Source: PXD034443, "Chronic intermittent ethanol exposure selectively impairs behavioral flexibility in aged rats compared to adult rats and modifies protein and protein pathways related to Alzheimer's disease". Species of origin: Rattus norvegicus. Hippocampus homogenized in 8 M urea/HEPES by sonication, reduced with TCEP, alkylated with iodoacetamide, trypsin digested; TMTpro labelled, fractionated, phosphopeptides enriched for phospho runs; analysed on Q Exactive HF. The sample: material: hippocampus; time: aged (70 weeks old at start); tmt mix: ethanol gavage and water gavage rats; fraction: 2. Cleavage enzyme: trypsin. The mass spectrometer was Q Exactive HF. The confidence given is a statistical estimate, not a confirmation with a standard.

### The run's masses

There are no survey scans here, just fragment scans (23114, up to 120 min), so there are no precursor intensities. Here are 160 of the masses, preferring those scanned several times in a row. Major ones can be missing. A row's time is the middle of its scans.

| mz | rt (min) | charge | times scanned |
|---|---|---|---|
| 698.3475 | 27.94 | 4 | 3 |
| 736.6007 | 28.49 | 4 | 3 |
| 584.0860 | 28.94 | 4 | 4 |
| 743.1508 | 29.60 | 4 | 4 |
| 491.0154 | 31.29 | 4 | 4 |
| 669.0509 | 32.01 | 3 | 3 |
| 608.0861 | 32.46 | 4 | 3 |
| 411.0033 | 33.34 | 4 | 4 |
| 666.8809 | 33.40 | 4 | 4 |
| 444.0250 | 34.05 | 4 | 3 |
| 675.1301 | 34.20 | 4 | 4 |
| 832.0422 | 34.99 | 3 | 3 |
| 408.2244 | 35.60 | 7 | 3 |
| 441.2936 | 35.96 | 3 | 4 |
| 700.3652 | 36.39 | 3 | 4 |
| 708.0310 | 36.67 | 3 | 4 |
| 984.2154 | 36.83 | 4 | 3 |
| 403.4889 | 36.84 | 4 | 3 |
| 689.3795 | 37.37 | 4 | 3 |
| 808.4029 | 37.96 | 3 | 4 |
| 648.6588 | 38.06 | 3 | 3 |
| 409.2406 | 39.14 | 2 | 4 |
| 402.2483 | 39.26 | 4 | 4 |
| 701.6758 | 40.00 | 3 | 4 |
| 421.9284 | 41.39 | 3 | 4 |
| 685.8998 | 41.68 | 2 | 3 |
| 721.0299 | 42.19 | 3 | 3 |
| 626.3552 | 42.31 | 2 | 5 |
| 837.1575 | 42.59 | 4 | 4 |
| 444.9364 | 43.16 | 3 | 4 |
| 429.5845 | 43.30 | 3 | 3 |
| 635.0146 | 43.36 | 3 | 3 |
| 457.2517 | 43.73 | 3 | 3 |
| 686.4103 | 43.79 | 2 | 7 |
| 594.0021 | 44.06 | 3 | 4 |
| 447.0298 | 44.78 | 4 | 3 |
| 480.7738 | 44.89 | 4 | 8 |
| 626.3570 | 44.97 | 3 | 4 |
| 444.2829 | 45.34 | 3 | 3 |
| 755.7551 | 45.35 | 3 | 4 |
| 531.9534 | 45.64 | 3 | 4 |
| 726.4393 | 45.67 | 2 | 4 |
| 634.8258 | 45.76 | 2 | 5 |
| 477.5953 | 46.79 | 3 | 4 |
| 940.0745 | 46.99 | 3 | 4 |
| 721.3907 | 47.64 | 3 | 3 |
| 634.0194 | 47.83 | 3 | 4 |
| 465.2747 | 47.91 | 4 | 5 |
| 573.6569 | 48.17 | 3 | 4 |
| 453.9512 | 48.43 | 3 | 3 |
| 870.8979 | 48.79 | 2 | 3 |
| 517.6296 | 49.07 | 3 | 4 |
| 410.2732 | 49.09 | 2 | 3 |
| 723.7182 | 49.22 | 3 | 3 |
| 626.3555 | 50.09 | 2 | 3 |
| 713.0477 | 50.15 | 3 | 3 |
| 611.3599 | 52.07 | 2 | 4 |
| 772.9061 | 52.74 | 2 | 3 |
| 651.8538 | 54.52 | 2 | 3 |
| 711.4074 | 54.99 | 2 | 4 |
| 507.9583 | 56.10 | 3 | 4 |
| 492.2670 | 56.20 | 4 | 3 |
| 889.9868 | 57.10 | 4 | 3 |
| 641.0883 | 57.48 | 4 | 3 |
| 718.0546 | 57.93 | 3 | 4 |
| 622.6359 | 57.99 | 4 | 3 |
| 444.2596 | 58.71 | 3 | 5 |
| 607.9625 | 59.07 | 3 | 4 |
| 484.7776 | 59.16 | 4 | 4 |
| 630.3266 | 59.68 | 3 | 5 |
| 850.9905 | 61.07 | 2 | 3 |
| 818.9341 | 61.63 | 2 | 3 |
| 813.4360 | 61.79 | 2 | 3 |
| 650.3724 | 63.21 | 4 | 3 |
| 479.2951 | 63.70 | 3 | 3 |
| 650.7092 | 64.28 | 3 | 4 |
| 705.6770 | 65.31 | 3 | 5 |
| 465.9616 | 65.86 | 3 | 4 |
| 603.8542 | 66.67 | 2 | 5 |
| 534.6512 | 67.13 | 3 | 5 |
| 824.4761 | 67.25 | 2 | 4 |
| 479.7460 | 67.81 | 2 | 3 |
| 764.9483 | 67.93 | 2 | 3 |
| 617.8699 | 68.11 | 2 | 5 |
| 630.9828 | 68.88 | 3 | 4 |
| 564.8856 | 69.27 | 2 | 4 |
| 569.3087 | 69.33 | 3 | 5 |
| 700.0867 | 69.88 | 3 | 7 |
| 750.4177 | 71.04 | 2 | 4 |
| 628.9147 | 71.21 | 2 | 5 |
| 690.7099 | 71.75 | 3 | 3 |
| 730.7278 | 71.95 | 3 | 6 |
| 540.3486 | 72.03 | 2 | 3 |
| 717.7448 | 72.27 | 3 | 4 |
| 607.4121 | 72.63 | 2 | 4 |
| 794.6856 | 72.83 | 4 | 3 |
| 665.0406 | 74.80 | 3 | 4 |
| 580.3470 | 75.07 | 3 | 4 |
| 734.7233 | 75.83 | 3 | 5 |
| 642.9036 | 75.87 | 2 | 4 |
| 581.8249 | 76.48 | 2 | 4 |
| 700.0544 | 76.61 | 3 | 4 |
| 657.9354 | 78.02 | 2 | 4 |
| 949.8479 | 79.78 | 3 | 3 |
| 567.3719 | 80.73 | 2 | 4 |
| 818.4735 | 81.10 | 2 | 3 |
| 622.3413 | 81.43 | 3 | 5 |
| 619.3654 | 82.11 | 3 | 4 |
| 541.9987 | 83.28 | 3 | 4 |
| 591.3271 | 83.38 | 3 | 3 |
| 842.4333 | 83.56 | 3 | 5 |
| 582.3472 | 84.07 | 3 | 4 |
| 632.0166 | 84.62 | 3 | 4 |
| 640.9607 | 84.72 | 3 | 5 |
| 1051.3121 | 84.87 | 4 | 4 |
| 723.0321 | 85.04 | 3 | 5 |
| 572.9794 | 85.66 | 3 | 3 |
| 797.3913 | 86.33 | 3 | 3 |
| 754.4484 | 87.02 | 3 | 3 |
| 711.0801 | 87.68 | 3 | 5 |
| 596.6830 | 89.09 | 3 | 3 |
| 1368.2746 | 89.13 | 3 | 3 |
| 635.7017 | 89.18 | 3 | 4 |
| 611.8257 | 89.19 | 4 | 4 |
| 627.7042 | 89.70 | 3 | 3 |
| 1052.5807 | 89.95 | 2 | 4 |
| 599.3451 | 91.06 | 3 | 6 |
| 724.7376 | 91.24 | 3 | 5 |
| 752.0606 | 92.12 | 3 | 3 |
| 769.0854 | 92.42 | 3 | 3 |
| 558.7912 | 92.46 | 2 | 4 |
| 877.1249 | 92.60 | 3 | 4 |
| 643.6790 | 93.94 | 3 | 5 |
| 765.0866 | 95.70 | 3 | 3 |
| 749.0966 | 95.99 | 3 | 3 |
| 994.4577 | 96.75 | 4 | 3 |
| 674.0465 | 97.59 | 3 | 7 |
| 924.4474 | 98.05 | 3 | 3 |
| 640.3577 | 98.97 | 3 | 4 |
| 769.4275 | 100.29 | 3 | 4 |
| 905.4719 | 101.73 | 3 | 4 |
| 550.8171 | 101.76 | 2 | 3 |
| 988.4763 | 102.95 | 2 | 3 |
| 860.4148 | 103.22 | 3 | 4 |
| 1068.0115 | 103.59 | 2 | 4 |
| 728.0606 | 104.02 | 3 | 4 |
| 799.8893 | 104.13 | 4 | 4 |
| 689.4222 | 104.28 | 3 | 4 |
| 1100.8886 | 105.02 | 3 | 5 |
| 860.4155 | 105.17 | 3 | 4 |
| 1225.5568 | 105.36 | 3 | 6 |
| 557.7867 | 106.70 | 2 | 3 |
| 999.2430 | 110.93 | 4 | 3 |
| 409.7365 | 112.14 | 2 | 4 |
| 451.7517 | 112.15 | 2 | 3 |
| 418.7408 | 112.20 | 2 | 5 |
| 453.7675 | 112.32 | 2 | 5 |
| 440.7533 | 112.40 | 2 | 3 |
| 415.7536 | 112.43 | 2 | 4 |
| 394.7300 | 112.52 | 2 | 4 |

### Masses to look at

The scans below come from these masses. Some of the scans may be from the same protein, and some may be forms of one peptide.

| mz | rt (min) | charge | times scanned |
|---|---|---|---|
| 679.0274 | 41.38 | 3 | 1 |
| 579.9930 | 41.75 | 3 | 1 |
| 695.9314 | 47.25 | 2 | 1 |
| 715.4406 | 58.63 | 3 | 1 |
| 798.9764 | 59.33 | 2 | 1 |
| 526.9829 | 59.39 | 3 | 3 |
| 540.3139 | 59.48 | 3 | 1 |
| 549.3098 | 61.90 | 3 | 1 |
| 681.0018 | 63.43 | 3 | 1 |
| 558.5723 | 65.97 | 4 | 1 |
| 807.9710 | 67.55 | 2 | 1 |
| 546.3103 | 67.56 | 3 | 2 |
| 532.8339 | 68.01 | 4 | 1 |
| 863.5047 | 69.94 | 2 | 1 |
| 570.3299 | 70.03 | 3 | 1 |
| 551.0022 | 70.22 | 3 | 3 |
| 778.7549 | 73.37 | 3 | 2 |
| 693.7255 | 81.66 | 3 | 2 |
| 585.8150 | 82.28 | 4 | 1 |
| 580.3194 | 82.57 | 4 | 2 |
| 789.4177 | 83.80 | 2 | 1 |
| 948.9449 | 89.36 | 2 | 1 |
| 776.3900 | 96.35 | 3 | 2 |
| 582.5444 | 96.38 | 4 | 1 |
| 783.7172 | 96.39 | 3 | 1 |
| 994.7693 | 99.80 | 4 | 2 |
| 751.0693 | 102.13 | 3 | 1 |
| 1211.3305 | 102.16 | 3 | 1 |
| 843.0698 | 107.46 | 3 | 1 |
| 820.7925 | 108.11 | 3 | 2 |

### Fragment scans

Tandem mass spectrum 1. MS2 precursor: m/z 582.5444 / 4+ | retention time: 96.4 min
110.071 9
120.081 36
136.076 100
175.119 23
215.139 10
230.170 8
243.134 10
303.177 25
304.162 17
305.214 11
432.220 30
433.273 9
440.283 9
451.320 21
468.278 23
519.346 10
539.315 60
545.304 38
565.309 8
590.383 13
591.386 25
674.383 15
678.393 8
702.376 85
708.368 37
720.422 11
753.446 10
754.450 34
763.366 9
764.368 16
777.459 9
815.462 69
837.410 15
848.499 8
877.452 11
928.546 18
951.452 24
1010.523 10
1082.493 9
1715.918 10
Ion assignments: 136.076 -> Imm-Y, 702.376 -> b3, 815.462 -> b4, 539.315 -> b2, 545.304 -> y4, 708.368 -> y5, 432.220 -> y3, 303.177 -> y2, 951.452 -> y7, 468.278 -> b1, 175.119 -> y1, 928.546 -> b5, 674.383 -> a3, 837.410 -> y6, 305.214 -> tag ion, 243.134 -> LE internal, 215.139 -> LE-CO internal, 1082.493 -> y8, 440.283 -> a1
Shortlist: {"[+304.2071]-YAYLLESTMNEYIEQR": 0.99}
Source protein: Glutamate receptor 2 (Gria2, P19491) (or a close relative)

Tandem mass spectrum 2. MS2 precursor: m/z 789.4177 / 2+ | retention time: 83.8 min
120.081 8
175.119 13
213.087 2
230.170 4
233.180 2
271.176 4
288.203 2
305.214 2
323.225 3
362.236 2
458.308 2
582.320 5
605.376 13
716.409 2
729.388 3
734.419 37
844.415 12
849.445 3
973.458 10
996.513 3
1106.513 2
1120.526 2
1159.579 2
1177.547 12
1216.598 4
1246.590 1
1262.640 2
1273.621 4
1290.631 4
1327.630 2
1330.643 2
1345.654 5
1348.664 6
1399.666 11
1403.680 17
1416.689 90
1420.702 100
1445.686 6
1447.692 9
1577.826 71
Ion assignments: 1577.826 -> parent, 734.419 -> y6, 175.119 -> y1, 605.376 -> y5, 844.415 -> b5, 1177.547 -> b8, 973.458 -> b6, 120.081 -> Imm-F, 582.320 -> b3, 1216.598 -> y10, 271.176 -> y2-NH3, 1290.631 -> b9, 729.388 -> b4, 849.445 -> y7, 996.513 -> y8, 1120.526 -> b7, 458.308 -> y4, 288.203 -> y2, 305.214 -> tag ion, 716.409 -> y6-H2O, 1159.579 -> y9, 362.236 -> b1, 1262.640 -> a9
Shortlist: {"[+304.2071]-GGYFDEFGIIR": 0.99}
Source protein: Glucose-6-phosphate 1-dehydrogenase (G6pdx, P05370)

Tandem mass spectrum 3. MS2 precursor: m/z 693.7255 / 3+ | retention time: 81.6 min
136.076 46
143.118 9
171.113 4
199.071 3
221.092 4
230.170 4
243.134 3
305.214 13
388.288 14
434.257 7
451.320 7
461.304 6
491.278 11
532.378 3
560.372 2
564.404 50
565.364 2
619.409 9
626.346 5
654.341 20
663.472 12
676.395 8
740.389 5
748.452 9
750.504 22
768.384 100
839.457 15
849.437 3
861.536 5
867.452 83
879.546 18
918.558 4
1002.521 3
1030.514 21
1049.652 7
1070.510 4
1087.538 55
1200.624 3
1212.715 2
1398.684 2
Ion assignments: 768.384 -> b4, 867.452 -> b5, 1087.538 -> b7, 564.404 -> y2, 136.076 -> Imm-Y, 750.504 -> y4, 1030.514 -> b6, 654.341 -> b3, 879.546 -> y5, 839.457 -> a5, 305.214 -> tag ion, 663.472 -> y3, 491.278 -> b2, 619.409 -> SVK[+304.2071] internal, 748.452 -> ESVK[+304.2071] internal, 143.118 -> GI-CO internal, 1049.652 -> y7, 434.257 -> b1, 740.389 -> a4, 626.346 -> a3, 861.536 -> y5-H2O, 171.113 -> GI internal, 221.092 -> GY internal, 1070.510 -> b7-NH3, 1002.521 -> a6, 243.134 -> IE internal, 1200.624 -> b8, 849.437 -> b5-H2O, 532.378 -> VK[+304.2071] internal, 1212.715 -> y8, 1398.684 -> b10-H2O
Shortlist: {"[+304.2071]-EGYNVYGIESVK[+304.2071]I": 0.99}
Source protein: Glutamate receptor 2 (Gria2, P19491)

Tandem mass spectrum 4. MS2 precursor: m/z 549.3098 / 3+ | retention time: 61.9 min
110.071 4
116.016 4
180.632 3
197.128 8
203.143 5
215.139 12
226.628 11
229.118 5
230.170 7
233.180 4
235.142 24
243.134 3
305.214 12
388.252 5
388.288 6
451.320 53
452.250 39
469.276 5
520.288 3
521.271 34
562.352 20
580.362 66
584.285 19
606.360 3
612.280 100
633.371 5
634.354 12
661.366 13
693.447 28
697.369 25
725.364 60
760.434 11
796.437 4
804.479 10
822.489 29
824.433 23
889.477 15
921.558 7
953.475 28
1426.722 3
Ion assignments: 612.280 -> b2, 580.362 -> y2, 725.364 -> b3, 451.320 -> y1, 452.250 -> b1, 822.489 -> y4, 953.475 -> b5, 693.447 -> y3, 697.369 -> a3, 824.433 -> b4, 562.352 -> y2-H2O, 584.285 -> a2, 889.477 -> b5-CH4SO, 661.366 -> b3-CH4SO, 215.139 -> EI-CO internal, 305.214 -> tag ion, 760.434 -> b4-CH4SO, 804.479 -> y4-H2O, 921.558 -> y5, 229.118 -> VE internal, 796.437 -> a4, 243.134 -> EI internal
Shortlist: {"[+304.2071]-M[+15.9949]C[+57.0215]LVEIEK[+304.2071]": 0.99}
Source protein: NADH-ubiquinone oxidoreductase 75 kDa subunit, mitochondrial (Ndufs1, Q66HF1)

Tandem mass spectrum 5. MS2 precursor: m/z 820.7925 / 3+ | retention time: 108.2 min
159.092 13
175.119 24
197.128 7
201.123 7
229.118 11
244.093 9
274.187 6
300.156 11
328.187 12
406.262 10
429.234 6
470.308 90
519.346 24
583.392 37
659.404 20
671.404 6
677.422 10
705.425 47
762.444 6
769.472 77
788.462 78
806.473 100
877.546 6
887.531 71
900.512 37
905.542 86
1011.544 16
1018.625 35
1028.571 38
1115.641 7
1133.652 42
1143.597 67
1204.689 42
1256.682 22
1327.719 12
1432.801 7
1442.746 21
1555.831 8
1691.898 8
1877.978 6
Ion assignments: 806.473 -> b4, 470.308 -> y4, 905.542 -> b5, 788.462 -> b4-H2O, 769.472 -> y6, 887.531 -> b5-H2O, 1143.597 -> y9, 705.425 -> b3, 1204.689 -> b8, 1133.652 -> b7, 1028.571 -> y8, 900.512 -> y7, 583.392 -> y5, 1018.625 -> b6, 519.346 -> b2, 175.119 -> y1, 1256.682 -> y10, 1442.746 -> y12, 1011.544 -> y8-NH3, 159.092 -> Imm-W, 1327.719 -> y11, 328.187 -> VLD internal, 300.156 -> LDA internal, 229.118 -> LD internal, 406.262 -> b1, 244.093 -> DQ internal, 1555.831 -> y13, 1691.898 -> b12, 1115.641 -> b7-H2O, 197.128 -> PV internal, 1432.801 -> b10, 201.123 -> TV internal, 429.234 -> TVLD internal, 1877.978 -> b13, 877.546 -> a5, 274.187 -> y2
Shortlist: {"[+304.2071]-TLWTVLDAIDQMWLPVVR": 0.99}
Source protein: Phosphoglycerate mutase 1 (Pgam1, P25113)

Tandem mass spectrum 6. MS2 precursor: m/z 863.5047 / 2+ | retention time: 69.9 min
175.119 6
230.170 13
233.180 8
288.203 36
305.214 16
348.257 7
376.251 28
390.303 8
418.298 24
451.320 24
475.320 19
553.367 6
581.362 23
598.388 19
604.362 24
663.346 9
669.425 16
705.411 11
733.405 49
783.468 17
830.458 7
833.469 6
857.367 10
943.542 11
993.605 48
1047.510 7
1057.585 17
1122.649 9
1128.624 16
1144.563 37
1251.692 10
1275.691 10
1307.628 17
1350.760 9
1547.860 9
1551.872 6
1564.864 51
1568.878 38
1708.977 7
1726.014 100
Ion assignments: 1726.014 -> parent, 733.405 -> b4, 993.605 -> y6, 376.251 -> b1, 451.320 -> y1, 604.362 -> b3, 581.362 -> y2-NH3, 598.388 -> y2, 475.320 -> b2, 783.468 -> y4, 1057.585 -> b7, 305.214 -> tag ion, 1128.624 -> b8, 669.425 -> y3, 943.542 -> b6, 705.411 -> a4, 1251.692 -> y8, 1275.691 -> b9, 1122.649 -> y7, 1350.760 -> y9, 348.257 -> a1, 830.458 -> b5
Shortlist: {"[+304.2071]-AVEEPLNAFK[+304.2071]": 0.99}
Source protein: Isoform 2 of Leukocyte surface antigen CD47 (Cd47, P97829-2) (or a close relative)
Looks chimeric with: [+304.2071]-LYPPSAEYPDLR, 2+, precursor 862.96. Ions: 175.119 -> y1, 288.203 -> y2, 663.346 -> y5, 1047.510 -> y9, 1144.563 -> y10, 1307.628 -> y11

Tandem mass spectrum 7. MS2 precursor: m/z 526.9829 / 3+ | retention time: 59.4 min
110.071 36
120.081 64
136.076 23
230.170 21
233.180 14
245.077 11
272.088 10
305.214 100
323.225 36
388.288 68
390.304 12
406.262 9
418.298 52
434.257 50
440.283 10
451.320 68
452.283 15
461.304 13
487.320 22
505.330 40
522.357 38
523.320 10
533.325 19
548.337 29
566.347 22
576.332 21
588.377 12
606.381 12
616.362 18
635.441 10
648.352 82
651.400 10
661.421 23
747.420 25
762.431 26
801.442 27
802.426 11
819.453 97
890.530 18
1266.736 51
Ion assignments: no assignments
Shortlist: no peptide assigned

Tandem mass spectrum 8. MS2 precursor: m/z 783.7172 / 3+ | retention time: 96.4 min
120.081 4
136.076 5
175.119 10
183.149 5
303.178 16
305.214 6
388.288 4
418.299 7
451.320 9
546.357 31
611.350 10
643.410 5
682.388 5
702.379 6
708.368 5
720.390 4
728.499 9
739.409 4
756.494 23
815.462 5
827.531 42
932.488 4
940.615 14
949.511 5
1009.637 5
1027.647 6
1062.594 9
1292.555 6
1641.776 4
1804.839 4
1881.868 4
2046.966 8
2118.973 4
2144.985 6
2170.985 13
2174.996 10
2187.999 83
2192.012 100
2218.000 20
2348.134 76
Ion assignments: 303.178 -> y2, 175.119 -> y1, 2046.966 -> b14, 702.379 -> b3, 305.214 -> tag ion, 815.462 -> b4, 136.076 -> Imm-Y, 708.368 -> y5, 1641.776 -> b11, 1804.839 -> b12, 1881.868 -> y15
Shortlist: {"[+304.2071]-YAYLLESTMNEYIEQR with a sodium ion in place of a proton (+21.982 Da); the site is not settled": 0.40, "other": 0.60}
Source protein: Glutamate receptor 2 (Gria2, P19491) (or a close relative), if the peptide is right

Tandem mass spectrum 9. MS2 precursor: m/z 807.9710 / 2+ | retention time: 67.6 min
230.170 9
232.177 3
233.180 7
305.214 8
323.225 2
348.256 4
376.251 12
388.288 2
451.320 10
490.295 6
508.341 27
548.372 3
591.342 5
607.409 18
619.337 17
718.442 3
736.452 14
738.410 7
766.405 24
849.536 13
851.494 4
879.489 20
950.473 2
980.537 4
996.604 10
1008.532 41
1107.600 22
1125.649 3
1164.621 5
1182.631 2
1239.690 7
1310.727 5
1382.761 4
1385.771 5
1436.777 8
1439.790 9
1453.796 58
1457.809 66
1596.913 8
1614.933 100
Ion assignments: 1614.933 -> parent, 1008.532 -> b6, 508.341 -> y2, 766.405 -> b4, 1107.600 -> b7, 879.489 -> b5, 607.409 -> y3, 619.337 -> b3, 736.452 -> y4, 849.536 -> y5, 376.251 -> b1, 996.604 -> y6, 451.320 -> y1, 305.214 -> tag ion, 1239.690 -> y8, 738.410 -> a4, 490.295 -> b2, 1164.621 -> b8, 591.342 -> a3, 980.537 -> a6, 348.256 -> a1, 851.494 -> a5, 1125.649 -> y7, 718.442 -> y4-H2O
Shortlist: {"[+304.2071]-ANEFLEVGK[+304.2071]": 0.99}
Source protein: Eukaryotic translation initiation factor 3 subunit A (Eif3a, Q1JU68)

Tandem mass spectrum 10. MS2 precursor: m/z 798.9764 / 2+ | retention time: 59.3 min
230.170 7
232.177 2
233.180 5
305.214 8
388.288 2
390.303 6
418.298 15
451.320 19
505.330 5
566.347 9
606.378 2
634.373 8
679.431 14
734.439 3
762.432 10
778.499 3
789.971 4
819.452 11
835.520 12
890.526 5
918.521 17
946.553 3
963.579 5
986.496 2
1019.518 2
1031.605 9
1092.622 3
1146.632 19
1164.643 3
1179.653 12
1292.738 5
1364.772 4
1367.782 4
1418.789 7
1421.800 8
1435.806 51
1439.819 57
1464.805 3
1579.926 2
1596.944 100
Ion assignments: 1596.944 -> parent, 1146.632 -> b8, 451.320 -> y1, 918.521 -> b6, 418.298 -> b1, 679.431 -> y3, 1179.653 -> y8, 835.520 -> y5, 819.452 -> b5, 762.432 -> b4, 1031.605 -> b7, 566.347 -> y2, 634.373 -> b3, 305.214 -> tag ion, 390.303 -> a1, 505.330 -> b2, 890.526 -> a6, 963.579 -> y6, 789.971 -> parent-H2O++, 946.553 -> y6-NH3, 1092.622 -> y7, 778.499 -> y4, 734.439 -> a4, 606.378 -> a3
Shortlist: {"[+304.2071]-LSEQGVLDK[+304.2071]": 0.99}
Source protein: a variant or close relative of Glutamate receptor 2 (Gria2, P19491)

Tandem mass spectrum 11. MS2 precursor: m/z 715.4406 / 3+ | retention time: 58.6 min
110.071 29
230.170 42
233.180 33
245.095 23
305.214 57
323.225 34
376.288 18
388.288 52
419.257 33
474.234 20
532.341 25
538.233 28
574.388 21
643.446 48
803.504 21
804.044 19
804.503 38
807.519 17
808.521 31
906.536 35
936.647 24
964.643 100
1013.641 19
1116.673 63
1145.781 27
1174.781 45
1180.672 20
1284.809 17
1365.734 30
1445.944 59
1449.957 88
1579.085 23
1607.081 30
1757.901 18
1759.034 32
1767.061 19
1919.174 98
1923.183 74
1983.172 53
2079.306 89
Ion assignments: 964.643 -> b3, 1116.673 -> y7-CH4SO, 305.214 -> tag ion, 643.446 -> LK[+304.2071]P internal, 1174.781 -> b5, 906.536 -> y5-CH4SO, 419.257 -> b1, 1607.081 -> b6, 538.233 -> y4, 532.341 -> b2, 936.647 -> a3, 1579.085 -> a6, 474.234 -> y4-CH4SO, 1180.672 -> y7, 804.044 -> b6++
Shortlist: {"[+304.2071]-NLK[+304.2071]PIK[+304.2071]PM[+15.9949]QF": 0.95}
Source protein: Phosphoglycerate mutase 1 (Pgam1, P25113)

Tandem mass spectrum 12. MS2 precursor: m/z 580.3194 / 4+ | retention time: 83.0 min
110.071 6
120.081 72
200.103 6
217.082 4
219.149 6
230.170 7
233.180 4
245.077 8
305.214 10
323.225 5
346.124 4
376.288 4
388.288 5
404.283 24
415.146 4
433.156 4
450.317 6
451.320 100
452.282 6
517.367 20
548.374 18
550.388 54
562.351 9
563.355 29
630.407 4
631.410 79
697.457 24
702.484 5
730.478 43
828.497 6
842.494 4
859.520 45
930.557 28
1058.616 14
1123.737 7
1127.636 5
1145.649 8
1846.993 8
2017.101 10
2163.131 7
Ion assignments: 451.320 -> y1, 631.410 -> b3, 120.081 -> Imm-F, 550.388 -> y2, 859.520 -> b5, 730.478 -> b4, 930.557 -> b6, 404.283 -> b1, 697.457 -> y3, 517.367 -> b2, 1058.616 -> b7, 305.214 -> tag ion, 1145.649 -> b8, 245.077 -> DE internal, 200.103 -> AQ internal, 828.497 -> y4, 1127.636 -> b8-H2O, 702.484 -> a4, 842.494 -> b5-NH3, 346.124 -> TDE internal, 433.156 -> STDE internal, 217.082 -> TD internal, 376.288 -> a1
Shortlist: {"[+304.2071]-VLNVEAQSTDEMFVK[+304.2071]": 0.99}
Source protein: Isoform 2 of Leukocyte surface antigen CD47 (Cd47, P97829-2) (or a close relative)

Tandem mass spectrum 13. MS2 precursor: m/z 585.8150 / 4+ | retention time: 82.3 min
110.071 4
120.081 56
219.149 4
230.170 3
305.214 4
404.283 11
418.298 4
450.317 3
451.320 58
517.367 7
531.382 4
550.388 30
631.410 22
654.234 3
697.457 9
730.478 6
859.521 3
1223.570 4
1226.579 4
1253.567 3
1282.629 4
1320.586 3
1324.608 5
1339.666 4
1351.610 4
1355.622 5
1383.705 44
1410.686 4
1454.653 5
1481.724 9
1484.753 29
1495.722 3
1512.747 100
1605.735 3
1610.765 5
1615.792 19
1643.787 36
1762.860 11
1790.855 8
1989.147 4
Compared with scan 12, the neutral mass is about 21.98 Da heavier. Shared peaks include that scan's b1, b2, b3, b4, b5, y1, y2 and y3.
Ion assignments: 1512.747 -> b11, 451.320 -> y1, 120.081 -> Imm-F, 1383.705 -> b10, 1643.787 -> b12, 550.388 -> y2, 1484.753 -> a11, 631.410 -> b3, 1615.792 -> a12, 404.283 -> b1, 1762.860 -> a13, 1481.724 -> y10, 697.457 -> y3, 1790.855 -> b13, 517.367 -> b2, 730.478 -> b4, 1610.765 -> y11, 1282.629 -> y8, 305.214 -> tag ion, 1410.686 -> y9, 859.521 -> b5, 1495.722 -> b11-NH3
Shortlist: {"[+304.2071]-VLNVEAQSTDEMFVK[+304.2071], carrying a sodium ion in place of a proton (+21.982 Da) at an undetermined site": 0.90}
Source protein: Isoform 2 of Leukocyte surface antigen CD47 (Cd47, P97829-2) (or a close relative)

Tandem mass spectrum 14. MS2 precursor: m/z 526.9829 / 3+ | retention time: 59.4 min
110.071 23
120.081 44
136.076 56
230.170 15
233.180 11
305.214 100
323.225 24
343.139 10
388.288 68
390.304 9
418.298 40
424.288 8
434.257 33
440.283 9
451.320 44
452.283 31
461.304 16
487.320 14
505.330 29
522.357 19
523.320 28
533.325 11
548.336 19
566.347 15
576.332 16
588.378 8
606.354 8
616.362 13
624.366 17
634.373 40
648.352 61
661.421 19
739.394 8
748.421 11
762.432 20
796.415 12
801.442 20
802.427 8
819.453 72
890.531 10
Ion assignments: no assignments
Shortlist: not identified

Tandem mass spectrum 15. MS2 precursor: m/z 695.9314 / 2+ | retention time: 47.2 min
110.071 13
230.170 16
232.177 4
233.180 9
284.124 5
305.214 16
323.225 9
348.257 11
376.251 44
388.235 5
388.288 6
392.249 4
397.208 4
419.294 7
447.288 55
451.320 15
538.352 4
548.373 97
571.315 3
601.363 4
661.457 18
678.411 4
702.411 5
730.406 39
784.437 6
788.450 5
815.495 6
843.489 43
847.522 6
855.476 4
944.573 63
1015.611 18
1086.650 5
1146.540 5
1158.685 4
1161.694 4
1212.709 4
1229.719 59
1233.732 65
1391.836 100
Ion assignments: 548.373 -> y2, 944.573 -> y6, 447.288 -> b2, 376.251 -> b1, 843.489 -> b6, 730.406 -> b5, 661.457 -> y3, 1015.611 -> y7, 305.214 -> tag ion, 451.320 -> y1, 348.257 -> a1, 419.294 -> a2, 847.522 -> y5, 815.495 -> a6, 702.411 -> a5, 284.124 -> PGE internal, 397.208 -> PGEL internal, 601.363 -> b4
Shortlist: {"[+304.2071]-AAPGELPK[+304.2071]": 0.99}
Source protein: Kinesin-like protein KIF3C (Kif3c, O55165)

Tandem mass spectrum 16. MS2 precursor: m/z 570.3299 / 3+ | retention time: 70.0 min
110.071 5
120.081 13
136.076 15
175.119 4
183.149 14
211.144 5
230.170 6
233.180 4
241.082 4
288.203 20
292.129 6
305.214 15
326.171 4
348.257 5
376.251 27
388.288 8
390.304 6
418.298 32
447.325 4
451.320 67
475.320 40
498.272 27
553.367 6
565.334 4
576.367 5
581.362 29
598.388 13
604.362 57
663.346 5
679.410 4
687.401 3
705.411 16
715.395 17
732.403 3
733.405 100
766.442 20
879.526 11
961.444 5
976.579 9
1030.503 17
Relative to scan 6, the neutral mass is about 17.03 Da lighter. Shared peaks include scan 6's b1, b2, b3, b4, y1 and y2. Moved by the same mass: scan 6's y4 to 766.442, y6 to 976.579.
Ion assignments: 733.405 -> b4, 451.320 -> y1, 604.362 -> b3, 475.320 -> b2, 581.362 -> y2-NH3, 376.251 -> b1, 766.442 -> y4, 715.395 -> b4-H2O, 705.411 -> a4, 305.214 -> tag ion, 183.149 -> PL-CO internal, 120.081 -> Imm-F, 598.388 -> y2, 879.526 -> y5, 976.579 -> y6, 211.144 -> PL internal, 576.367 -> a3, 348.257 -> a1, 447.325 -> a2
Shortlist: {"[+304.2071]-AVEEPLN[-17.0265]AFK[+304.2071]": 0.70, "other": 0.30}
Source protein: Isoform 2 of Leukocyte surface antigen CD47 (Cd47, P97829-2) (or a close relative), if the peptide is right

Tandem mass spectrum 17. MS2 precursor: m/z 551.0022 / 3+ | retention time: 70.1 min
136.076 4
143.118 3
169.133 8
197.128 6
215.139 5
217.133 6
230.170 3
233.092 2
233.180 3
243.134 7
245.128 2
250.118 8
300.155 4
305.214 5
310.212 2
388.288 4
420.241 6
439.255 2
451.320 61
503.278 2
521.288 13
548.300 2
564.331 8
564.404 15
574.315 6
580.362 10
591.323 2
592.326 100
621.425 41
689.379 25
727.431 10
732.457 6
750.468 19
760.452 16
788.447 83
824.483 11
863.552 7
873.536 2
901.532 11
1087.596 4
Ion assignments: 592.326 -> b3, 788.447 -> b5, 451.320 -> y1, 621.425 -> y3, 689.379 -> b4, 750.468 -> y4, 760.452 -> a5, 564.404 -> y2, 521.288 -> b2, 901.532 -> b6, 169.133 -> PV-CO internal, 564.331 -> a3, 243.134 -> LE internal, 863.552 -> y5, 574.315 -> b3-H2O, 732.457 -> y4-H2O, 197.128 -> PV internal, 420.241 -> b1, 215.139 -> LE-CO internal, 305.214 -> tag ion, 300.155 -> LEG internal, 1087.596 -> b8, 310.212 -> PVL internal, 503.278 -> b2-H2O, 873.536 -> a6, 439.255 -> PVLE internal
Shortlist: {"[+304.2071]-DTAPVLEGLK[+304.2071]": 0.99}
Source protein: Mitochondrial proton/calcium exchanger protein (Letm1, Q5XIN6)

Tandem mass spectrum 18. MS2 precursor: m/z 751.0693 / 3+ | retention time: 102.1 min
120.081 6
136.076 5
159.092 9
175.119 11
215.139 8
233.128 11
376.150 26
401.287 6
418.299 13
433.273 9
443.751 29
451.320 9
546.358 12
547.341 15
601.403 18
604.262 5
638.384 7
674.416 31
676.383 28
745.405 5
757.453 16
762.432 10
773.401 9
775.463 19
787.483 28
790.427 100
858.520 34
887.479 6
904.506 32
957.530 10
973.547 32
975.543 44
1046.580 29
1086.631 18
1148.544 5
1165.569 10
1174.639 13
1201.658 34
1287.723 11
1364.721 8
Ion assignments: 790.427 -> b4, 858.520 -> y7, 1201.658 -> y10, 973.547 -> y8, 787.483 -> y6, 676.383 -> b3, 376.150 -> PYD internal, 601.403 -> y5, 1086.631 -> y9, 547.341 -> b2, 418.299 -> b1, 175.119 -> y1, 762.432 -> a4, 1165.569 -> b7, 159.092 -> Imm-W, 773.401 -> b4-NH3, 1364.721 -> y11, 887.479 -> b5, 401.287 -> y3, 604.262 -> PYDLD internal, 1148.544 -> b7-NH3, 136.076 -> Imm-Y
Shortlist: {"[+304.2071]-LEENPYDLDAWSILIR": 0.99}
Source protein: Cleavage stimulation factor subunit 3 (Cstf3, F1M4W7)

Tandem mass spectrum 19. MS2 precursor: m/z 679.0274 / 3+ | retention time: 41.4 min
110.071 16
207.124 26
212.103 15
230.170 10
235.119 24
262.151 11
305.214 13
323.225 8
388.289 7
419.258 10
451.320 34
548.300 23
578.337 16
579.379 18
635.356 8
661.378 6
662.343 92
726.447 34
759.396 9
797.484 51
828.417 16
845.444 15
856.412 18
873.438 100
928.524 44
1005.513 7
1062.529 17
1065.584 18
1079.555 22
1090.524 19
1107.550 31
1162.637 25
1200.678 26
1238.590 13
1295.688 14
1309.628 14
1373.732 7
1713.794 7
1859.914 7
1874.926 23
Ion assignments: 873.438 -> b5, 662.343 -> b3, 797.484 -> y4, 928.524 -> y5, 451.320 -> y1, 726.447 -> y3, 1107.550 -> b7, 207.124 -> PH-CO internal, 1162.637 -> y7, 235.119 -> PH internal, 548.300 -> b2, 1079.555 -> a7, 1090.524 -> b7-NH3, 579.379 -> y2, 1065.584 -> y6, 856.412 -> b5-NH3, 110.071 -> Imm-H, 845.444 -> a5, 212.103 -> NP internal, 1309.628 -> b9, 1238.590 -> b8, 305.214 -> tag ion, 419.258 -> b1, 759.396 -> b4, 1373.732 -> y9
Shortlist: {"[+304.2071]-NENPNPHMAFQK[+304.2071]": 0.99}
Source protein: SET binding factor 2 (Sbf2, A0A8I6A009)

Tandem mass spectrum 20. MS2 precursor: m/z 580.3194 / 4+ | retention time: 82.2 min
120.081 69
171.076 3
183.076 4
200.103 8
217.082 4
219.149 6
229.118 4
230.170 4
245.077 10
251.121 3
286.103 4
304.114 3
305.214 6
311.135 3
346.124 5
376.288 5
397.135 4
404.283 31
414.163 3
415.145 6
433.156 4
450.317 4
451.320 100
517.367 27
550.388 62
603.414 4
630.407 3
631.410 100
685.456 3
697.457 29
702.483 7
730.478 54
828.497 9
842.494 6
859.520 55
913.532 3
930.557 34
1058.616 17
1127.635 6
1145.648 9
The same precursor as scan 12. The peaks in common include scan 12's b5, b6, b7, b8, y1, y2, y3 and y4.
Ion assignments: 451.320 -> y1, 631.410 -> b3, 120.081 -> Imm-F, 550.388 -> y2, 859.520 -> b5, 730.478 -> b4, 930.557 -> b6, 404.283 -> b1, 697.457 -> y3, 517.367 -> b2, 1058.616 -> b7, 245.077 -> DE internal, 828.497 -> y4, 1145.648 -> b8, 200.103 -> AQ internal, 702.483 -> a4, 842.494 -> b5-NH3, 1127.635 -> b8-H2O, 305.214 -> tag ion, 346.124 -> TDE internal, 376.288 -> a1, 433.156 -> STDE internal, 217.082 -> TD internal, 603.414 -> a3, 229.118 -> VE internal, 286.103 -> STD-H2O internal, 304.114 -> STD internal, 913.532 -> b6-NH3
Shortlist: {"[+304.2071]-VLNVEAQSTDEMFVK[+304.2071]": 0.99}
Source protein: Isoform 2 of Leukocyte surface antigen CD47 (Cd47, P97829-2) (or a close relative)

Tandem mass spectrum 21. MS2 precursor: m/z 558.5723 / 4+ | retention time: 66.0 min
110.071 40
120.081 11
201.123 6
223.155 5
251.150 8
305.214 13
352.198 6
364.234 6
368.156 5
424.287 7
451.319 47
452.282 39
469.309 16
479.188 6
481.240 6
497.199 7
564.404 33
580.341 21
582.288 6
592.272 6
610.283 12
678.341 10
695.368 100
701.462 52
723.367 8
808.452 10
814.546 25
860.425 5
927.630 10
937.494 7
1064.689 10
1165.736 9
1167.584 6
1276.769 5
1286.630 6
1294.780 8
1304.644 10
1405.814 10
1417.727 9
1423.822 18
Ion assignments: 695.368 -> b3, 701.462 -> y3, 451.319 -> y1, 110.071 -> Imm-H, 452.282 -> b1, 564.404 -> y2, 814.546 -> y4, 580.341 -> b2, 1423.822 -> y9, 305.214 -> tag ion, 120.081 -> Imm-F, 808.452 -> b4, 927.630 -> y5, 1405.814 -> y9-H2O, 678.341 -> b3-NH3, 1304.644 -> b8, 1064.689 -> y6, 1165.736 -> y7, 1417.727 -> b9, 251.150 -> HL internal, 1294.780 -> y8, 937.494 -> b5, 424.287 -> a1, 497.199 -> EETH internal, 352.198 -> THL internal, 1167.584 -> b7, 1286.630 -> b8-H2O, 481.240 -> ETHL internal, 364.234 -> HLI internal, 223.155 -> HL-CO internal, 1276.769 -> y8-H2O, 368.156 -> ETH internal
Shortlist: {"[+304.2071]-FQDIEETHLIHIK[+304.2071]": 0.99}
Source protein: F-BAR domain only protein 2 (Fcho2, D3ZYR1)

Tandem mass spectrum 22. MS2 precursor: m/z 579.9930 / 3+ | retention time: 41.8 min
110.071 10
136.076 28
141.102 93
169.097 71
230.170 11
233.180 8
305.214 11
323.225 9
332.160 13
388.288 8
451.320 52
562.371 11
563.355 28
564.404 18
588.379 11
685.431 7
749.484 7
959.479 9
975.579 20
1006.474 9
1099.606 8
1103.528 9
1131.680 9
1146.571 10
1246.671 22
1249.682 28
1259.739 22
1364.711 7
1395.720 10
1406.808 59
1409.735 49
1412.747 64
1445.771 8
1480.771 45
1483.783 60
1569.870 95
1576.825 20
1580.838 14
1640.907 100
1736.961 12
Ion assignments: 1640.907 -> y11, 1569.870 -> y10, 141.102 -> a2, 169.097 -> b2, 1406.808 -> y9, 451.320 -> y1, 136.076 -> Imm-Y, 1259.739 -> y8, 975.579 -> y6, 564.404 -> y2, 332.160 -> b3, 305.214 -> tag ion, 1103.528 -> b9, 1131.680 -> y7, 749.484 -> y4
Shortlist: {"PAYFQRPENALK[+304.2071]": 0.99}
Source protein: Eukaryotic translation initiation factor 3 subunit A (Eif3a, Q1JU68)

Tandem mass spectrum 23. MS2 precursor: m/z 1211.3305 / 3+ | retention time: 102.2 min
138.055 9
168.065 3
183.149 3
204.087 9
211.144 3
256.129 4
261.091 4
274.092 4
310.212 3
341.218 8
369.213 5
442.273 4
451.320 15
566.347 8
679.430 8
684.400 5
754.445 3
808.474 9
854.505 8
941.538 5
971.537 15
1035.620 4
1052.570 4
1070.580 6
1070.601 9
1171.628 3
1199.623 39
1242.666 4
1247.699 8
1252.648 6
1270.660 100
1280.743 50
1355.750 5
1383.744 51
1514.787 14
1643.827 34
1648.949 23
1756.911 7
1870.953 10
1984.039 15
Ion assignments: 1270.660 -> b9, 1383.744 -> b10, 1280.743 -> y8, 1199.623 -> b8, 1643.827 -> b12, 1648.949 -> y12, 971.537 -> y5, 1984.039 -> b15, 451.320 -> y1, 1514.787 -> b11, 1870.953 -> b14, 1070.601 -> y6, 808.474 -> y4, 854.505 -> b5, 341.218 -> LNL internal, 679.430 -> y3, 566.347 -> y2, 1756.911 -> b13, 1252.648 -> b9-H2O, 1070.580 -> b7, 369.213 -> LPTG internal, 941.538 -> b6, 1355.750 -> a10, 684.400 -> b3, 256.129 -> PTG internal, 1052.570 -> b7-H2O, 442.273 -> b1, 1242.666 -> a9, 261.091 -> ME internal, 211.144 -> LP internal, 183.149 -> LP-CO internal, 1171.628 -> a8, 310.212 -> PIV internal
Shortlist: {"[+304.2071]-HLEGLSEEAIMELNLPTGIPIVYELDK[+304.2071]": 0.99}
Source protein: Phosphoglycerate mutase 1 (Pgam1, P25113)

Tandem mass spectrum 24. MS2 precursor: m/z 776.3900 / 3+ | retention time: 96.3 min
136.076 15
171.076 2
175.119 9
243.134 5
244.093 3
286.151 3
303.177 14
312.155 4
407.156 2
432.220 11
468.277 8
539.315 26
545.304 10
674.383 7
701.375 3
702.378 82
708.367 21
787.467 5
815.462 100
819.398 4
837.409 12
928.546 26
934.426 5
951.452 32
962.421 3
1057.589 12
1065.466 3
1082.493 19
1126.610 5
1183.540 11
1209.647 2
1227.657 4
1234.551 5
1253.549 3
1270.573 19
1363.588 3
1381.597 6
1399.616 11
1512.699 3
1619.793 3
Same neutral mass as scan 1, in a different charge state and at about the same time. Shared peaks include that scan's y1, y2, y3, y4, y5, y6, y7 and y8.
Ion assignments: 815.462 -> b4, 702.378 -> b3, 951.452 -> y7, 539.315 -> b2, 928.546 -> b5, 708.367 -> y5, 1082.493 -> y8, 1270.573 -> y10, 136.076 -> Imm-Y, 303.177 -> y2, 837.409 -> y6, 1057.589 -> b6, 1399.616 -> y11, 1183.540 -> y9, 432.220 -> y3, 545.304 -> y4, 175.119 -> y1, 468.277 -> b1, 674.383 -> a3, 1381.597 -> y11-H2O, 787.467 -> a4, 243.134 -> LE internal, 934.426 -> y7-NH3, 1126.610 -> b7-H2O, 1227.657 -> b8-H2O, 819.398 -> y6-H2O, 1253.549 -> y10-NH3, 286.151 -> y2-NH3, 244.093 -> NE internal, 1512.699 -> y12, 1619.793 -> b11, 1065.466 -> y8-NH3, 407.156 -> NEY internal
Shortlist: {"[+304.2071]-YAYLLESTMNEYIEQR": 0.99}
Source protein: Glutamate receptor 2 (Gria2, P19491) (or a close relative)

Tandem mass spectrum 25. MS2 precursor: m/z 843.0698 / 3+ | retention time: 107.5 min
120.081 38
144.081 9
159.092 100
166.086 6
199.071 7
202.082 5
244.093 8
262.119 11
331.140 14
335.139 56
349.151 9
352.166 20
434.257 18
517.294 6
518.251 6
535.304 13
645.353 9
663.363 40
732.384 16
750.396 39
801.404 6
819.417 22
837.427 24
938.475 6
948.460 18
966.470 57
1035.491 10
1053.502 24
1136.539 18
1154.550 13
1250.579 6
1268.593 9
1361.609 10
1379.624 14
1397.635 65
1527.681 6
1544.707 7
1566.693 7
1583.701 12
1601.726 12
Ion assignments: 159.092 -> Imm-W, 1397.635 -> b10, 966.470 -> b6, 663.363 -> b3, 750.396 -> b4, 120.081 -> Imm-F, 1053.502 -> b7, 837.427 -> b5, 819.417 -> b5-H2O, 352.166 -> y2, 434.257 -> b1, 1136.539 -> b8-H2O, 948.460 -> b6-H2O, 732.384 -> b4-H2O, 1379.624 -> b10-H2O, 331.140 -> FNS-H2O internal, 1154.550 -> b8, 535.304 -> b2, 1601.726 -> b12, 1583.701 -> b12-H2O, 262.119 -> FN internal, 1035.491 -> b7-H2O, 1268.593 -> b9, 349.151 -> FNS internal, 645.353 -> b3-H2O, 244.093 -> NE internal, 1544.707 -> b11, 166.086 -> y1, 938.475 -> a6, 1527.681 -> b11-NH3, 517.294 -> b2-H2O, 1250.579 -> b9-H2O, 202.082 -> NS internal
Shortlist: {"[+304.2071]-ETQSSESTNEFGIFNSLWF": 0.99}
Source protein: Glutamate receptor 2 (Gria2, P19491)

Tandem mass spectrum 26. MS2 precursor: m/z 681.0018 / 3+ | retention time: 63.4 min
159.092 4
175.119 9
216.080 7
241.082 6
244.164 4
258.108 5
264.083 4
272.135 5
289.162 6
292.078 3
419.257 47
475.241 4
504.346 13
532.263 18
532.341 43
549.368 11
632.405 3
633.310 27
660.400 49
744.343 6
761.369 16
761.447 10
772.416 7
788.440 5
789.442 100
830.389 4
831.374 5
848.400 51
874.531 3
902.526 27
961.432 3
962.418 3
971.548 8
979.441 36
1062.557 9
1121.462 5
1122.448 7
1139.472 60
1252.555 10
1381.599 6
Ion assignments: 789.442 -> b4, 1139.472 -> y9, 848.400 -> y7, 660.400 -> b3, 419.257 -> b1, 532.341 -> b2, 979.441 -> y8, 633.310 -> y5, 902.526 -> b5, 532.263 -> y4, 761.369 -> y6, 504.346 -> a2, 1252.555 -> y10, 761.447 -> a4, 1062.557 -> b6, 175.119 -> y1, 1122.448 -> y9-NH3, 772.416 -> b4-NH3, 289.162 -> y2, 1381.599 -> y11, 744.343 -> y6-NH3, 258.108 -> QE internal, 1121.462 -> y9-H2O, 831.374 -> y7-NH3, 272.135 -> y2-NH3, 475.241 -> y3, 264.083 -> C[+57.0215]M-CO internal, 830.389 -> y7-H2O, 159.092 -> Imm-W, 874.531 -> a5, 292.078 -> C[+57.0215]M internal, 632.405 -> a3, 961.432 -> y8-H2O, 962.418 -> y8-NH3
Shortlist: {"[+304.2071]-NIQEIC[+57.0215]MSQTGWNR": 0.99}
Source protein: Glucose-6-phosphate 1-dehydrogenase (G6pdx, P05370)

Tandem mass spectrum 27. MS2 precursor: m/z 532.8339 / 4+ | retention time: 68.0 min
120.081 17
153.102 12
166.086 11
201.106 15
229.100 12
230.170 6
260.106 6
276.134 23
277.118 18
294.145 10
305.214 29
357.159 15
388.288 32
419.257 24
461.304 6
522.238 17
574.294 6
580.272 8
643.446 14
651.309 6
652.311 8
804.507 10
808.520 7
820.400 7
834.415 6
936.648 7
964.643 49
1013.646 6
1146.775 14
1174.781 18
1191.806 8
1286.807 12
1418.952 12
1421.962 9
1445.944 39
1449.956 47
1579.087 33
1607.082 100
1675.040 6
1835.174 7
Compared with scan 11, the neutral mass is about 15.99 Da lighter. The peaks in common include that scan's b1, b3, b5 and b6. Shifted by that mass: scan 11's y4 to 522.238.
Ion assignments: 1607.082 -> b6, 964.643 -> b3, 1579.087 -> a6, 305.214 -> tag ion, 419.257 -> b1, 276.134 -> y2-H2O, 1174.781 -> b5, 277.118 -> y2-NH3, 522.238 -> y4, 120.081 -> Imm-F, 357.159 -> PMQ internal, 201.106 -> PM-CO internal, 643.446 -> LK[+304.2071]P internal, 229.100 -> PM internal, 166.086 -> y1, 294.145 -> y2, 936.648 -> a3, 1835.174 -> b8, 260.106 -> MQ internal
Shortlist: {"[+304.2071]-NLK[+304.2071]PIK[+304.2071]PMQF": 0.99}
Source protein: Phosphoglycerate mutase 1 (Pgam1, P25113)

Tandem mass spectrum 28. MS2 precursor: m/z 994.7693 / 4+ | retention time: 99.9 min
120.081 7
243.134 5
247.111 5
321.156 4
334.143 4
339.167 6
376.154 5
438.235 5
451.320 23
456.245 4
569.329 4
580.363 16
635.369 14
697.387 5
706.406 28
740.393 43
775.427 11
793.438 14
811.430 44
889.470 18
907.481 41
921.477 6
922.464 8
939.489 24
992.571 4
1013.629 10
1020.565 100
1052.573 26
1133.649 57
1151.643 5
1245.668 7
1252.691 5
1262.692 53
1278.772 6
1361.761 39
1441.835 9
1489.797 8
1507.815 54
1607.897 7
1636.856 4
Ion assignments: 1020.565 -> b8, 1133.649 -> b9, 1507.815 -> y11, 1262.692 -> b10, 811.430 -> y4, 740.393 -> y3, 907.481 -> b7, 1361.761 -> b11, 706.406 -> b5, 1052.573 -> y6, 939.489 -> y5, 451.320 -> y1, 889.470 -> b7-H2O, 580.363 -> y2, 635.369 -> b4, 793.438 -> b6, 775.427 -> b6-H2O, 1489.797 -> y11-H2O, 922.464 -> y5-NH3, 1245.668 -> b10-NH3, 120.081 -> Imm-F, 1607.897 -> b13, 921.477 -> y5-H2O, 1151.643 -> y7, 376.154 -> M[+15.9949]VE internal, 247.111 -> VM[+15.9949] internal, 243.134 -> IE internal, 1252.691 -> y8, 992.571 -> a8, 456.245 -> PGTTV internal, 569.329 -> PGTTVL internal, 1636.856 -> y12, 334.143 -> SVM[+15.9949] internal
Shortlist: {"[+304.2071]-TGTAASNLIEVFVDGQSVM[+15.9949]VEPGTTVLQAC[+57.0215]EK[+304.2071]": 0.98}
Source protein: NADH-ubiquinone oxidoreductase 75 kDa subunit, mitochondrial (Ndufs1, Q66HF1)

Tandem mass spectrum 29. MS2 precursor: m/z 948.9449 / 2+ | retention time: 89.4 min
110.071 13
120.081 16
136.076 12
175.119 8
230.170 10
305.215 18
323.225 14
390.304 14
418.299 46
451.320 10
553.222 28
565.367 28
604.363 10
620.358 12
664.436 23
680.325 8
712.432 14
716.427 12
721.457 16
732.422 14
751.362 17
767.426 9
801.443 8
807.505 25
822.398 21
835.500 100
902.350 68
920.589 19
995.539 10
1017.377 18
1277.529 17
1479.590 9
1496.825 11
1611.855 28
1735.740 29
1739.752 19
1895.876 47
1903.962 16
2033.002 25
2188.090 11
Ion assignments: 902.350 -> y7, 418.299 -> b1, 553.222 -> y4, 1017.377 -> y8, 305.215 -> tag ion, 1277.529 -> y10, 120.081 -> Imm-F, 390.304 -> a1, 620.358 -> b3, 995.539 -> b6, 1479.590 -> y12, 767.426 -> b4, 175.119 -> y1
Shortlist: {"[+304.2071]-ISDFLN[+0.9840]SFDMSC[+57.0215]R": 0.99}
Source protein: Protein BRICK1 (Brk1, A6IBT1)

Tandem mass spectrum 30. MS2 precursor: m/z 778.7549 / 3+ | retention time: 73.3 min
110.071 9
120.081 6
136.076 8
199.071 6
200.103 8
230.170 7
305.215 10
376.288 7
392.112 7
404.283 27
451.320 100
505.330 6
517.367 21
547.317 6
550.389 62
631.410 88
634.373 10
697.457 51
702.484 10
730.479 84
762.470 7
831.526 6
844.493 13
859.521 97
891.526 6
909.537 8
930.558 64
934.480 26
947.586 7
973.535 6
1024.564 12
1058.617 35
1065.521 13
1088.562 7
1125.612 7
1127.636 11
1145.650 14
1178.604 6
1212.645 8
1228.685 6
Against scan 12, the neutral mass is about 15.99 Da heavier. Recurring here: that scan's b4, b5, b6, b7, b8, y1, y2 and y3. Shifted by that mass: that scan's y4 to 844.493.
Ion assignments: 451.320 -> y1, 859.521 -> b5, 631.410 -> b3, 730.479 -> b4, 930.558 -> b6, 550.389 -> y2, 697.457 -> y3, 1058.617 -> b7, 404.283 -> b1, 517.367 -> b2, 1145.650 -> b8, 844.493 -> y4, 1024.564 -> y6-CH4SO, 1127.636 -> b8-H2O, 702.484 -> a4, 305.215 -> tag ion, 200.103 -> AQ internal, 1212.645 -> y8-CH4SO, 909.537 -> y5-CH4SO, 1125.612 -> y7-CH4SO, 392.112 -> DEM[+15.9949] internal, 1088.562 -> y6, 376.288 -> a1, 1228.685 -> b9-H2O, 120.081 -> Imm-F, 973.535 -> y5, 831.526 -> a5
Shortlist: {"[+304.2071]-VLNVEAQSTDEM[+15.9949]FVK[+304.2071]": 0.99}
Source protein: Isoform 2 of Leukocyte surface antigen CD47 (Cd47, P97829-2) (or a close relative)

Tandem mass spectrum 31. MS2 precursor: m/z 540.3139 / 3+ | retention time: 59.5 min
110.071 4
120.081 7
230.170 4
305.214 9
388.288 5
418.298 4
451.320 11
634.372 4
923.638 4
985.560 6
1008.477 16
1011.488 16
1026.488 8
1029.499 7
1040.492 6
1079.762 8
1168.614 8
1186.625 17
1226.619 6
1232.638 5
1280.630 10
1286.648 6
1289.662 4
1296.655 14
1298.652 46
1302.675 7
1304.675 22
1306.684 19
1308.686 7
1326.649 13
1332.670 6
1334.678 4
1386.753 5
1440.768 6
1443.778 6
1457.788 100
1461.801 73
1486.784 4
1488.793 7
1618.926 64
Ion assignments: no assignments
Shortlist: unidentified

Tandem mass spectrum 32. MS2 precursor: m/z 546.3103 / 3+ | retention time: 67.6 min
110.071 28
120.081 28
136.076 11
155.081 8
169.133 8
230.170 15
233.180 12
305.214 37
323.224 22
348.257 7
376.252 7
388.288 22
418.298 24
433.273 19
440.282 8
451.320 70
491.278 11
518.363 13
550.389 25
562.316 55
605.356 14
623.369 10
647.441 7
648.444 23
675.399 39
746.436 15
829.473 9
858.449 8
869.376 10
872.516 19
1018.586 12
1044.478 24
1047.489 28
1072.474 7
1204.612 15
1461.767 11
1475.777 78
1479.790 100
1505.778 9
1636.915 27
Ion assignments: no assignments
Shortlist: no peptide assigned

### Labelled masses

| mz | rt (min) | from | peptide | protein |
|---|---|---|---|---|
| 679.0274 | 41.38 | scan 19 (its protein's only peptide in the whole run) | [+304.2071]-NENPNPHMAFQK[+304.2071] | Sbf2 (rests on one peptide) |
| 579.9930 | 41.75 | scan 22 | PAYFQRPENALK[+304.2071] | Eif3a |
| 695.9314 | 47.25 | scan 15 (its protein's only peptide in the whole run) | [+304.2071]-AAPGELPK[+304.2071] | Kif3c (rests on one peptide) |
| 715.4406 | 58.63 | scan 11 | [+304.2071]-NLK[+304.2071]PIK[+304.2071]PM[+15.9949]QF | Pgam1 |
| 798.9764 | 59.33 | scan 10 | [+304.2071]-LSEQGVLDK[+304.2071] | a variant or close relative of Gria2 |
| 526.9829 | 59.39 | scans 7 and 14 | unassigned | - |
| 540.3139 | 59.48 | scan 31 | unassigned | - |
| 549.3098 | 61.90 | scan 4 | [+304.2071]-M[+15.9949]C[+57.0215]LVEIEK[+304.2071] | Ndufs1 |
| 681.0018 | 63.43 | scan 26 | [+304.2071]-NIQEIC[+57.0215]MSQTGWNR | G6pdx |
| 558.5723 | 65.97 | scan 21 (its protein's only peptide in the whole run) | [+304.2071]-FQDIEETHLIHIK[+304.2071] | Fcho2 (rests on one peptide) |
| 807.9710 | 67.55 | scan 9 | [+304.2071]-ANEFLEVGK[+304.2071] | Eif3a |
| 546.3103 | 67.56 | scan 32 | unassigned | - |
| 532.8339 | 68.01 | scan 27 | [+304.2071]-NLK[+304.2071]PIK[+304.2071]PMQF | Pgam1 |
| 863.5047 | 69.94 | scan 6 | [+304.2071]-AVEEPLNAFK[+304.2071] | Cd47 (or a close relative) |
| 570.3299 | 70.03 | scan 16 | [+304.2071]-AVEEPLN[-17.0265]AFK[+304.2071] (uncertain) | Cd47 (or a close relative), if the peptide is right |
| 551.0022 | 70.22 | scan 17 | [+304.2071]-DTAPVLEGLK[+304.2071] | Letm1 |
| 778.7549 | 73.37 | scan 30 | [+304.2071]-VLNVEAQSTDEM[+15.9949]FVK[+304.2071] | Cd47 (or a close relative) |
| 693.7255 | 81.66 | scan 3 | [+304.2071]-EGYNVYGIESVK[+304.2071]I | Gria2 |
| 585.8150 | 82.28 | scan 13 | [+304.2071]-VLNVEAQSTDEMFVK[+304.2071] with a sodium ion in place of a proton (+21.982 Da) (unlocalised) | Cd47 (or a close relative) |
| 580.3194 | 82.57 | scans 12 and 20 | [+304.2071]-VLNVEAQSTDEMFVK[+304.2071] | Cd47 (or a close relative) |
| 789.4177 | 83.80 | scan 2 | [+304.2071]-GGYFDEFGIIR | G6pdx |
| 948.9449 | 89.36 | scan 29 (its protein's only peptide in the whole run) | [+304.2071]-ISDFLN[+0.9840]SFDMSC[+57.0215]R | Brk1 (rests on one peptide) |
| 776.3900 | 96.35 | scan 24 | [+304.2071]-YAYLLESTMNEYIEQR | Gria2 (or a close relative) |
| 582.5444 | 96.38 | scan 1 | [+304.2071]-YAYLLESTMNEYIEQR | Gria2 (or a close relative) |
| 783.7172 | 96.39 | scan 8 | [+304.2071]-YAYLLESTMNEYIEQR plus a sodium ion in place of a proton (+21.982 Da), site not determined (only a guess) | Gria2 (or a close relative), if the peptide is right |
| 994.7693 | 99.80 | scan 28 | [+304.2071]-TGTAASNLIEVFVDGQSVM[+15.9949]VEPGTTVLQAC[+57.0215]EK[+304.2071] | Ndufs1 |
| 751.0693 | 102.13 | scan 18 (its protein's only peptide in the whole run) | [+304.2071]-LEENPYDLDAWSILIR | Cstf3 (rests on one peptide) |
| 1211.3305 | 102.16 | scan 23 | [+304.2071]-HLEGLSEEAIMELNLPTGIPIVYELDK[+304.2071] | Pgam1 |
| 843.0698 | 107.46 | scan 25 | [+304.2071]-ETQSSESTNEFGIFNSLWF | Gria2 |
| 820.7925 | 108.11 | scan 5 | [+304.2071]-TLWTVLDAIDQMWLPVVR | Pgam1 |

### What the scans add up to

- Scans 1, 3, 10, 24 and 25: 4 peptides of Glutamate receptor 2 (Gria2, P19491) or of its close relatives. Scan 8 may belong here too.
- Scans 2 and 26: 2 peptides of Glucose-6-phosphate 1-dehydrogenase (G6pdx, P05370). These scans cover residues 153-166 and 247-257 of its 515 residues.
- Scans 4 and 28: 2 peptides of NADH-ubiquinone oxidoreductase 75 kDa subunit, mitochondrial (Ndufs1, Q66HF1). These scans cover residues 24-55 and 77-84 of its 727 residues.
- Scans 5, 11, 23 and 27: 3 peptides of Phosphoglycerate mutase 1 (Pgam1, P25113). These scans cover residues 66-83 and 196-232 of its 254 residues.
- Scans 6, 12, 13, 20 and 30: 2 peptides of Isoform 2 of Leukocyte surface antigen CD47 (Cd47, P97829-2). These scans cover residues 40-54 and 300-309 of its 318 residues. Each could also come from a close relative. Scan 16 may belong here too.
- Scans 9 and 22: 2 peptides of Eukaryotic translation initiation factor 3 subunit A (Eif3a, Q1JU68). These scans cover residues 2-13 and 15-23 of its 1354 residues.